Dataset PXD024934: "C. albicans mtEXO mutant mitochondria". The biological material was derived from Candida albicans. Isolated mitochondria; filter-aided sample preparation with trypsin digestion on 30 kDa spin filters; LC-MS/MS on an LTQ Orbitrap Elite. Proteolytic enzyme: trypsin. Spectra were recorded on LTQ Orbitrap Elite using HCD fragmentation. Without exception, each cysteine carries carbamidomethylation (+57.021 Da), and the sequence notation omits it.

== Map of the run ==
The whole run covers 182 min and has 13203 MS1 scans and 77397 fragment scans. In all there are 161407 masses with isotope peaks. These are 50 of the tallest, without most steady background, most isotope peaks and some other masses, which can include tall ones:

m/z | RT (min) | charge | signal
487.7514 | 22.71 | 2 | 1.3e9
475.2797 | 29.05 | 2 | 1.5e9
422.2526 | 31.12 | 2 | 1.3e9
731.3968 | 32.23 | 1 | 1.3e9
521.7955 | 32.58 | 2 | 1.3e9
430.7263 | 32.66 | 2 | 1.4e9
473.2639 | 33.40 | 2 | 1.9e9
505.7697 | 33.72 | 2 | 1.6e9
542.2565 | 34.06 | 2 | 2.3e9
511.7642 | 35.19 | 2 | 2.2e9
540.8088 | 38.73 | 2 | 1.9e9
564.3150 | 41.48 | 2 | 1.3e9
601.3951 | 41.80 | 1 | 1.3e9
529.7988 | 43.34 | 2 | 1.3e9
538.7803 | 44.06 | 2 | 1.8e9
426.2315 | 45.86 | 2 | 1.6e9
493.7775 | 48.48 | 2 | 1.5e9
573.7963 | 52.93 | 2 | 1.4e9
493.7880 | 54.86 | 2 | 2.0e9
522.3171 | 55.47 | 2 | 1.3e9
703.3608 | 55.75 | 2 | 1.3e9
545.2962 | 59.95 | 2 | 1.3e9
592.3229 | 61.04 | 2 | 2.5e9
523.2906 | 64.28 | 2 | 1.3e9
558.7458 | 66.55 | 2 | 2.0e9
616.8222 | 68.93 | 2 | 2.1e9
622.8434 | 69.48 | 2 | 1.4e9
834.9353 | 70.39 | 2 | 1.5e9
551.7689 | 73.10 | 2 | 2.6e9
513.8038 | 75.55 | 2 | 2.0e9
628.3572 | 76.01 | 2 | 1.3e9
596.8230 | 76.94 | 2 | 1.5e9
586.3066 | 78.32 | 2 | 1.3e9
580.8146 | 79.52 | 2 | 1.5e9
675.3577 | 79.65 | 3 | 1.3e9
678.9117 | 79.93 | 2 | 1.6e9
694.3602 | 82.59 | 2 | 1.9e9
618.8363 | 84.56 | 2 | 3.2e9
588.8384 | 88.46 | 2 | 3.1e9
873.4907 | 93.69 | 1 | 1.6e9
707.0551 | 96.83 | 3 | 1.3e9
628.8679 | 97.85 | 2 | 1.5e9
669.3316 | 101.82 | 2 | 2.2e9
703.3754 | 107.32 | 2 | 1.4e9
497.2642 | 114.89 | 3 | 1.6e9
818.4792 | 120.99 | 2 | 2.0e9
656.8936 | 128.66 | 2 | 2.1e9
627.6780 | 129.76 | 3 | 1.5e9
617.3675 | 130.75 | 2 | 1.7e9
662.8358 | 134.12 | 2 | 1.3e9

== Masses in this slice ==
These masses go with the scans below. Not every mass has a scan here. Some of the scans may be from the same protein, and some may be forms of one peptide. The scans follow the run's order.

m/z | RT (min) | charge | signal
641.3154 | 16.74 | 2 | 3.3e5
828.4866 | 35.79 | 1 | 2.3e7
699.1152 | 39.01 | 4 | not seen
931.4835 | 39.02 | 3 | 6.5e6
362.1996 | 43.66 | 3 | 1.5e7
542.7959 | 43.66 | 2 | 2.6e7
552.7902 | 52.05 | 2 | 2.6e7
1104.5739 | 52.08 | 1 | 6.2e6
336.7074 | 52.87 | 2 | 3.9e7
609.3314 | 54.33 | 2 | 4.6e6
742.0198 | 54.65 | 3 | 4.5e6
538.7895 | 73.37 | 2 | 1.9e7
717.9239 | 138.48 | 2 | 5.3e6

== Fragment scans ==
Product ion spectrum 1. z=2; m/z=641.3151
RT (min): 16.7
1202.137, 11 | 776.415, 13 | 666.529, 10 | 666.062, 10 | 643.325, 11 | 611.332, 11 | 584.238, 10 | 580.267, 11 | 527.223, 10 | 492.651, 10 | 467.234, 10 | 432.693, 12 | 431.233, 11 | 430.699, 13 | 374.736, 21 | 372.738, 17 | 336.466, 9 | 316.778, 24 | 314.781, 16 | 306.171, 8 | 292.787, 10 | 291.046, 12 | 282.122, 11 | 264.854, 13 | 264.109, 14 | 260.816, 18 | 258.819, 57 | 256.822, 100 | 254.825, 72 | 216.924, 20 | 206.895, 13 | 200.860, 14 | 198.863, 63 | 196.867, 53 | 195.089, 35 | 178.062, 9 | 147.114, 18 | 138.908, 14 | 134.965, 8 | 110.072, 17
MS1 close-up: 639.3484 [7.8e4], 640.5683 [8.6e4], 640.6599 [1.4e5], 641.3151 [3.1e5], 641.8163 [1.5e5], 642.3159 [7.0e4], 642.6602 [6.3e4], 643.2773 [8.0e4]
Best hit: GHSSHSTQAEIK
Assignment confidence: 50%
Assigned peaks: y1 at 147.11 | y7 at 776.42 | b2 at 195.09 | b3 at 282.12 | b3-H2O at 264.11 | imm H at 110.07

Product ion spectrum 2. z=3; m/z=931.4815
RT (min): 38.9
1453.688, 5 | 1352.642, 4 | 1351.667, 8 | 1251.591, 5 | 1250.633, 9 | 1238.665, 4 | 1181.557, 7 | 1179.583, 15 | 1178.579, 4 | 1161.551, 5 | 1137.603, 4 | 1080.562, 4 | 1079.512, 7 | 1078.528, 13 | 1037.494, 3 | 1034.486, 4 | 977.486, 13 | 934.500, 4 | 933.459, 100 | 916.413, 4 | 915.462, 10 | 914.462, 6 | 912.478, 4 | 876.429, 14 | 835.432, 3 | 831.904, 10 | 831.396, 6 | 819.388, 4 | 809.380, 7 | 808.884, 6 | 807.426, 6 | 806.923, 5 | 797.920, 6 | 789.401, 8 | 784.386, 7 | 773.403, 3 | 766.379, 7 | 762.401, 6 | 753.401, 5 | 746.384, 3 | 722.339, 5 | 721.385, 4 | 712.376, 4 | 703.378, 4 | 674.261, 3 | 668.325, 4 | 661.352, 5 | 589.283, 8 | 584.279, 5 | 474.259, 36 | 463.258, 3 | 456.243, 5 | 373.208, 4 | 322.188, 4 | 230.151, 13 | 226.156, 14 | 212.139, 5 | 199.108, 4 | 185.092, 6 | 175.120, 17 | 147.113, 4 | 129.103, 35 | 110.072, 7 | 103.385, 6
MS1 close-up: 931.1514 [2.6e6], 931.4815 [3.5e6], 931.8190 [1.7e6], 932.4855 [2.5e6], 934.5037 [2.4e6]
Best hit: TKPKPN(deam)TPTTATTTTATTTSSIDPTEK
Assignment confidence: 60%
Lower-ranked matches: TKPKPNTPTTATTTTATTTSSIDPTEK at M+1 (30%)
Deamidation and a 13C precursor both add about 1 Da.
Assigned peaks (first sequence): y1 at 147.11 | y4 at 474.26 | y5 at 589.28 | y7 at 789.40 | y8 at 876.43 | y9 at 977.49 | y10 at 1078.53 | y11 at 1179.58 | y12 at 1250.63 | y13 at 1351.67 | b2 at 230.15 | b14^2 at 721.39 | b16^2 at 807.43 | y1-H2O at 129.10 | y4-H2O at 456.24 | y16-NH3^2 at 819.39 | b2-H2O at 212.14 | b14-H2O^2 at 712.38

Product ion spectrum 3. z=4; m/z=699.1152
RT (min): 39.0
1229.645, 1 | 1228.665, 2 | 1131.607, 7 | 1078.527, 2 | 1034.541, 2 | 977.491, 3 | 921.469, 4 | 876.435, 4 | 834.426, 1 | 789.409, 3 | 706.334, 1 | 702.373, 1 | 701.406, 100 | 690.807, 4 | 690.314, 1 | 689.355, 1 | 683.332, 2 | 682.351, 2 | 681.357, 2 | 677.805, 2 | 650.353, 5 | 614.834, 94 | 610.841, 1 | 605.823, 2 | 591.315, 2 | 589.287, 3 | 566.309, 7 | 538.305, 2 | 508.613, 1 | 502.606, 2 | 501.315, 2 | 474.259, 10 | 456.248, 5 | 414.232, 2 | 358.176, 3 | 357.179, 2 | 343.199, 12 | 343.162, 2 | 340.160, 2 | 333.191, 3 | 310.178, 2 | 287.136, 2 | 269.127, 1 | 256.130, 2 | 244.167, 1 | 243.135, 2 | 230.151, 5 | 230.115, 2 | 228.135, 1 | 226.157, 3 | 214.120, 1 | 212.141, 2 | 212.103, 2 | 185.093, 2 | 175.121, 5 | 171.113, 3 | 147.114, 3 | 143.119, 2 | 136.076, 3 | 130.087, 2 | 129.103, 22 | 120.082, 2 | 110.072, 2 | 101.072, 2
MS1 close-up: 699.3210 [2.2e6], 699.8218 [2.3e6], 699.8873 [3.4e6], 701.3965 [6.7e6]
Best hit: TKPKPNTPTTATTTTATTTSSIDPTEK at M+2
Assignment confidence: 85%
Assigned peaks: y1 at 147.11 | y4 at 474.26 | y5 at 589.29 | y6 at 702.37 | y7 at 789.41 | y8 at 876.44 | y9 at 977.49 | y10 at 1078.53 | b2 at 230.15 | y1-H2O at 129.10 | y1-NH3 at 130.09 | y4-H2O at 456.25 | b2-H2O at 212.14 | b3-NH3 at 310.18 | b12-H2O^2 at 610.84

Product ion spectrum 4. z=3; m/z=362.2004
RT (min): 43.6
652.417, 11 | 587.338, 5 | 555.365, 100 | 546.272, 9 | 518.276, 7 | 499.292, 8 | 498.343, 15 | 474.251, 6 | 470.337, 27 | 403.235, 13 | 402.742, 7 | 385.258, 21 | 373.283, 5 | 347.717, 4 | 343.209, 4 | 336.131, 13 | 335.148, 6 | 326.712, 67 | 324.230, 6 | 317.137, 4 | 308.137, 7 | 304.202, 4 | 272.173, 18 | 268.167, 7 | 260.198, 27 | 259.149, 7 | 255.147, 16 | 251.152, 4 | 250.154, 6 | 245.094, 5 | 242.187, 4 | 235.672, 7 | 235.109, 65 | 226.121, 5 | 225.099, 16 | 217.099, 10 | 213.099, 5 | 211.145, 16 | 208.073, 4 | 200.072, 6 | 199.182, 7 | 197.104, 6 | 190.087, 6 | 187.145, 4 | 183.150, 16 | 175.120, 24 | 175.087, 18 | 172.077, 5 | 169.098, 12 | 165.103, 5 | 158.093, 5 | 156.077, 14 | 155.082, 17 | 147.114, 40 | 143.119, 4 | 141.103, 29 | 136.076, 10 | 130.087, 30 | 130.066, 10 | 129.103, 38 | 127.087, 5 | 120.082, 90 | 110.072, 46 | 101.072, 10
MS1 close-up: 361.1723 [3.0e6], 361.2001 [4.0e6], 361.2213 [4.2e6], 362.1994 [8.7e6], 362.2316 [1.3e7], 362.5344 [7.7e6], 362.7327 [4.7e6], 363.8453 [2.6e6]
Best hit: DFQSHPILK
Assignment confidence: 99%
Assigned peaks: y1 at 147.11 | y2 at 260.20 | y3 at 373.28 | y3^2 at 187.15 | y4 at 470.34 | y4^2 at 235.67 | y5^2 at 304.20 | y6^2 at 347.72 | y1-H2O at 129.10 | y1-NH3 at 130.09 | y2-H2O at 242.19 | y7-H2O^2 at 402.74 | y7-NH3^2 at 403.24 | b2-H2O at 245.09 | a2 at 235.11 | internal PIL at 324.23 | imm Q at 101.07 | imm H at 110.07 | imm F at 120.08

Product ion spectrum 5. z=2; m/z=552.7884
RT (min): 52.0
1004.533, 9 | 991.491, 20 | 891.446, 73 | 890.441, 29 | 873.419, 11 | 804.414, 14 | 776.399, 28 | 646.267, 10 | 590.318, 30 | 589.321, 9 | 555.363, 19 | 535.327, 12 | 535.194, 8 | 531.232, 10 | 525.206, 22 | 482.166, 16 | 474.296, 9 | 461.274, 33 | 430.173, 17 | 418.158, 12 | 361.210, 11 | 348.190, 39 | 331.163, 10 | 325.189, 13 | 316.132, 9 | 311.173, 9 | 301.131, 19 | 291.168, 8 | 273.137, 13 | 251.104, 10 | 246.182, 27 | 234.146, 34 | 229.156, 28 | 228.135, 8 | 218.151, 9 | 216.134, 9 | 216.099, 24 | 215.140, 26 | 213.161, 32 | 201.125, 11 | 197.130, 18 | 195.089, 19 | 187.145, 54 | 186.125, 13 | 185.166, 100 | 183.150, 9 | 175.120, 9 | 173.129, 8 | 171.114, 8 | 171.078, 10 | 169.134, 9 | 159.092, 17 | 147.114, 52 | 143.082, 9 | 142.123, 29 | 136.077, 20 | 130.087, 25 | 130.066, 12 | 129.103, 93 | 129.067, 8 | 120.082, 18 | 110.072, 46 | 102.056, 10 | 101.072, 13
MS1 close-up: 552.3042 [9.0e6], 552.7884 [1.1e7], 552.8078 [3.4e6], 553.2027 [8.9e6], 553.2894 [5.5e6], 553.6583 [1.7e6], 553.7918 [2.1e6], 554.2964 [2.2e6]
Best hit: ITNWEINSK
Assignment confidence: 99%
Assigned peaks: y1 at 147.11 | y2 at 234.15 | y3 at 348.19 | y4 at 461.27 | y5 at 590.32 | y6 at 776.40 | y7 at 890.44 | y8 at 991.49 | b2 at 215.14 | y1-H2O at 129.10 | y1-NH3 at 130.09 | y2-H2O at 216.13 | y3-NH3 at 331.16 | y7-NH3 at 873.42 | b2-H2O at 197.13 | b3-H2O at 311.17 | a2 at 187.15 | internal NWE at 430.17 | imm E at 102.06 | imm W at 159.09
Likely co-fragmented peptide: VLSSQDLDVK (2+), giving b2 at 213.16 | y2 at 246.18 | y3 at 361.21 | y4 at 474.30 | y5 at 589.32 | y7 at 804.41 | y8 at 891.45 | y9 at 1004.53

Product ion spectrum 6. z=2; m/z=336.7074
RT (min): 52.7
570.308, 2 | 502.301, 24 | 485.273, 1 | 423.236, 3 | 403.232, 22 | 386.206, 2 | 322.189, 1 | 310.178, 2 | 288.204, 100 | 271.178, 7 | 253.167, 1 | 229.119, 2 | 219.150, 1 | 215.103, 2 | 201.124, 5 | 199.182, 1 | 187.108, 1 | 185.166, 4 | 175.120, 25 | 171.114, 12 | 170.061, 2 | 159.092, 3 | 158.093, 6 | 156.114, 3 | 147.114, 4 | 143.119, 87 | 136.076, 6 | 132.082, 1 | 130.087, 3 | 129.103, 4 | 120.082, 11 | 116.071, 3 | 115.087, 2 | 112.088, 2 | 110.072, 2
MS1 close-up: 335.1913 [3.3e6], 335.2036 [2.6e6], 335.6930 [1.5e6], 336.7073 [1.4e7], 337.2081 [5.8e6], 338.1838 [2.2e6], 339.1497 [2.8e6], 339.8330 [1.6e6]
Best hit: GIVAANK
Assignment confidence: 25%
Lower-ranked matches: GVIAANK (5%)
Two adjacent residues could be the other way round.
Assigned peaks (first sequence): y1 at 147.11 | y4 at 403.23 | y5 at 502.30 | b2 at 171.11 | y1-H2O at 129.10 | y1-NH3 at 130.09 | y4-NH3 at 386.21 | y5-NH3 at 485.27 | a2 at 143.12

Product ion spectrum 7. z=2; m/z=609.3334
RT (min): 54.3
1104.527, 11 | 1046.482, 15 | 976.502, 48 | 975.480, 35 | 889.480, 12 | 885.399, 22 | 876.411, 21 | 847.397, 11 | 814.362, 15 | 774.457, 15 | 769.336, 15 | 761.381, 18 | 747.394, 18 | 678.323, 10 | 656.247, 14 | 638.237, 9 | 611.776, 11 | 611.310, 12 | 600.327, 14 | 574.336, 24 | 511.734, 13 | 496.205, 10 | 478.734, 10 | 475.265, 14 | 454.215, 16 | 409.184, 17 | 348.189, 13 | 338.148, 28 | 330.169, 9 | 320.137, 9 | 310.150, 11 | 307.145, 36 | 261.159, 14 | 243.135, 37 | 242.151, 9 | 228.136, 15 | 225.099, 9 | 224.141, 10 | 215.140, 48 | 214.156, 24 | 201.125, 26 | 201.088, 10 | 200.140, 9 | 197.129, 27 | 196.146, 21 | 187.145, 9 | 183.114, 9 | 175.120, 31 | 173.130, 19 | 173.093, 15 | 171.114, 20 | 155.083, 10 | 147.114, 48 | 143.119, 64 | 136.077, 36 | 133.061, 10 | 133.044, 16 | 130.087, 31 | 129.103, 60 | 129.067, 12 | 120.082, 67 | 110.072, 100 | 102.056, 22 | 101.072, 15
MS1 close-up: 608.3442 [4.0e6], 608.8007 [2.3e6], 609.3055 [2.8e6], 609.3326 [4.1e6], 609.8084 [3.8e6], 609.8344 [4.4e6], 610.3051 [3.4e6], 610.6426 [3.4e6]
Best hit: QLSDSIVQTAR
Assignment confidence: 99%
Assigned peaks: y1 at 175.12 | y4 at 475.27 | y5 at 574.34 | y7 at 774.46 | y8 at 889.48 | b2 at 242.15 | b2-H2O at 224.14 | a1 at 101.07 | a2 at 214.16 | precursor-H2O^2 at 600.33
Likely co-fragmented peptide: IEVDNTLEER (2+), giving b2 at 243.14 | y6 at 761.38 | y7 at 876.41 | y8 at 975.48 | y9 at 1104.53

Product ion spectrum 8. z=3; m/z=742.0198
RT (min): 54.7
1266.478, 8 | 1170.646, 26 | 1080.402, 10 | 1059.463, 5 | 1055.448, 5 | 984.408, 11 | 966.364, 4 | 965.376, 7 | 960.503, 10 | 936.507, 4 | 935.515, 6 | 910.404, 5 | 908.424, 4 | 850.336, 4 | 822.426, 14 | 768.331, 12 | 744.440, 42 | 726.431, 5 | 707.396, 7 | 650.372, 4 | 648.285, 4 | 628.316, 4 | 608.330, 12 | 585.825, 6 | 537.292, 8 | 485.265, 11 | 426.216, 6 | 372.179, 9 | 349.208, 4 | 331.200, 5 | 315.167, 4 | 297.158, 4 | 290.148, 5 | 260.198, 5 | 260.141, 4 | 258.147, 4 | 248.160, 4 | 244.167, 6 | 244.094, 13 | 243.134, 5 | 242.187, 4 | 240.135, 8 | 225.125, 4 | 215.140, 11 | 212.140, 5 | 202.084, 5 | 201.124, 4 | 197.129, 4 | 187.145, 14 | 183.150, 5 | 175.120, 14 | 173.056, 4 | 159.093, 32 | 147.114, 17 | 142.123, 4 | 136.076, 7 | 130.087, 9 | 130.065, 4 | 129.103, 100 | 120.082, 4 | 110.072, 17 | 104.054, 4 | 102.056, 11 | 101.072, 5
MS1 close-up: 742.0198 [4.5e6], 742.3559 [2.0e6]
Best hit: IKEAEDEEDTELDVASTTTK
Assignment confidence: 99%
Assigned peaks: y1 at 147.11 | y2 at 248.16 | y3 at 349.21 | y5 at 537.29 | y6 at 608.33 | y7 at 707.40 | y8 at 822.43 | y9 at 935.52 | b2 at 242.19 | b9 at 1059.46 | y1-H2O at 129.10 | y1-NH3 at 130.09 | y3-H2O at 331.20 | y5-H2O^2 at 260.14 | imm E at 102.06
Likely co-fragmented peptide: ITWDDSDDSDSPK (2+), giving b2 at 215.14 | y2 at 244.17 | y6 at 648.29 | y9 at 965.38 | y10 at 1080.40 | y11 at 1266.48

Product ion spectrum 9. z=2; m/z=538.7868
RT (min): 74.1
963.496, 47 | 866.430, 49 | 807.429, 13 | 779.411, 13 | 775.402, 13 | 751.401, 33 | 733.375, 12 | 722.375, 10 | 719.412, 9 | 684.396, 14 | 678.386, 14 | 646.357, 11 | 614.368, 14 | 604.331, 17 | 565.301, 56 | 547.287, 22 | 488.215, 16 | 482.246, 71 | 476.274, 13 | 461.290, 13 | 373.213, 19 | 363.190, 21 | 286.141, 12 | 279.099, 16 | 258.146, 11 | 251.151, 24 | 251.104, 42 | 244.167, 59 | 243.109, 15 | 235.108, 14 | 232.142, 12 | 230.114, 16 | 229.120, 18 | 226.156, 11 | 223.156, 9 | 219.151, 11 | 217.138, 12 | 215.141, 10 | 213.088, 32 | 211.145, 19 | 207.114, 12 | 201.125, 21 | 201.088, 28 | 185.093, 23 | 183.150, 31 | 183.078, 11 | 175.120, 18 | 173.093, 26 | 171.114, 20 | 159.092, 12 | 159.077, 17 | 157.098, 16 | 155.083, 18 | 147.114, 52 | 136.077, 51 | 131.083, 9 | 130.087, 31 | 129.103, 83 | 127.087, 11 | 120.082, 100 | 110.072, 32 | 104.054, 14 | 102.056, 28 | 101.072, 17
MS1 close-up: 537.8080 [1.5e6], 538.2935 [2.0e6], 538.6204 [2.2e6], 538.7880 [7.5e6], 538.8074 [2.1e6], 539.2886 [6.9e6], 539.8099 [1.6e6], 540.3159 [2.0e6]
Best hit: IPDFQLSEK
Assignment confidence: 99%
Assigned peaks: y1 at 147.11 | y3 at 363.19 | y4 at 476.27 | y5 at 604.33 | y6 at 751.40 | y7 at 866.43 | y8^2 at 482.25 | b2 at 211.15 | y1-H2O at 129.10 | y1-NH3 at 130.09 | y2-H2O at 258.15 | a2 at 183.15 | internal PDFQ at 488.22 | imm Q at 101.07 | imm E at 102.06 | imm F at 120.08

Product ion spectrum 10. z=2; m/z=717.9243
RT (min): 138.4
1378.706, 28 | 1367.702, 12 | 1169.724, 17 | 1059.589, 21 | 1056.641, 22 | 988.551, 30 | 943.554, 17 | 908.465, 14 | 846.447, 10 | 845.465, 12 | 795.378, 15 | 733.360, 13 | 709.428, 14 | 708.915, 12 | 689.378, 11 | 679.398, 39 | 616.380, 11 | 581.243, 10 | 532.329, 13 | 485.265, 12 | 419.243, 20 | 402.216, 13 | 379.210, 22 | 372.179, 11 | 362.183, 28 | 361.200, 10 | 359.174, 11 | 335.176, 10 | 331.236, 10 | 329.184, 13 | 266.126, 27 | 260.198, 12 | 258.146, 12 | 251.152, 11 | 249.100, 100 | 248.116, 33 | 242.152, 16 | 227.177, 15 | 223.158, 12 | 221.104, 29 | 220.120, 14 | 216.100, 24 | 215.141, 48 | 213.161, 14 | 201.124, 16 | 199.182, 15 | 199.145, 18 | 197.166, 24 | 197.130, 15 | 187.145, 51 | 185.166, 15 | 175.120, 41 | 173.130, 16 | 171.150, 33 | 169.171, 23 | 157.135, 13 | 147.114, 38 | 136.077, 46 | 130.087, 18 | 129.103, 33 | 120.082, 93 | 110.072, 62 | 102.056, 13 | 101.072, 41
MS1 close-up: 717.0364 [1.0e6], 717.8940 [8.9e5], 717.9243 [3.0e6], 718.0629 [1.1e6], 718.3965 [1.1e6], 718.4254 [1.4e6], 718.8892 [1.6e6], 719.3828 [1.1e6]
Best hit: QHIIEEILQAIK
Assignment confidence: 99%
Assigned peaks: y1 at 147.11 | y2 at 260.20 | y3 at 331.24 | y8 at 943.55 | y9 at 1056.64 | y10 at 1169.72 | b2 at 266.13 | b3 at 379.21 | y1-H2O at 129.10 | y1-NH3 at 130.09 | b2-H2O at 248.12 | b2-NH3 at 249.10 | b3-H2O at 361.20 | b3-NH3 at 362.18 | b6-NH3 at 733.36 | b7-H2O at 845.47 | b7-NH3 at 846.45 | a1 at 101.07 | precursor-H2O^2 at 708.92 | internal IEE at 372.18 | internal IIEE at 485.27 | imm E at 102.06 | imm H at 110.07

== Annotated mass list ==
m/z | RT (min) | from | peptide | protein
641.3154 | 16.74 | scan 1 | GHSSHSTQAEIK (uncertain) | HAL21, if the peptide is right
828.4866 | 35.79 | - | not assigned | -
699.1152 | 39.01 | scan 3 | TKPKPNTPTTATTTTATTTSSIDPTEK at M+2 | Uncharacterized protein (A0A1D8PH47)
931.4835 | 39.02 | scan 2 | TKPKPN(deam)TPTTATTTTATTTSSIDPTEK (uncertain) | Uncharacterized protein (A0A1D8PH47)
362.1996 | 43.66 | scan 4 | DFQSHPILK | Uncharacterized protein (A0A1D8PH47)
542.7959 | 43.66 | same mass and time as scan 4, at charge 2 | DFQSHPILK | Uncharacterized protein (A0A1D8PH47)
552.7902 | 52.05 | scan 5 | ITNWEINSK | Uncharacterized protein (A0A1D8PH47)
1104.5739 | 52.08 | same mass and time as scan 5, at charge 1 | ITNWEINSK | Uncharacterized protein (A0A1D8PH47)
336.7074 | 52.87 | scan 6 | GIVAANK (only a guess) | -
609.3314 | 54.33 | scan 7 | QLSDSIVQTAR | HAL21
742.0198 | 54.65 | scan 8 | IKEAEDEEDTELDVASTTTK | RPN7
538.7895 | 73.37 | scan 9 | IPDFQLSEK | RPN7
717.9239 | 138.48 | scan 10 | QHIIEEILQAIK | RPN7

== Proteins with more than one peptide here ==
- Scans 2, 3, 4 and 5: 3 peptides of Uncharacterized protein (CAALFM_C204300CA, A0A1D8PH47). These scans cover residues 56-91 and 164-172 of its 252 residues.
- Scans 8, 9 and 10: 3 peptides of Proteasome regulatory particle lid subunit (RPN7, A0A1D8PTV0). These scans cover residues 10-18, 33-44 and 87-106 of its 400 residues.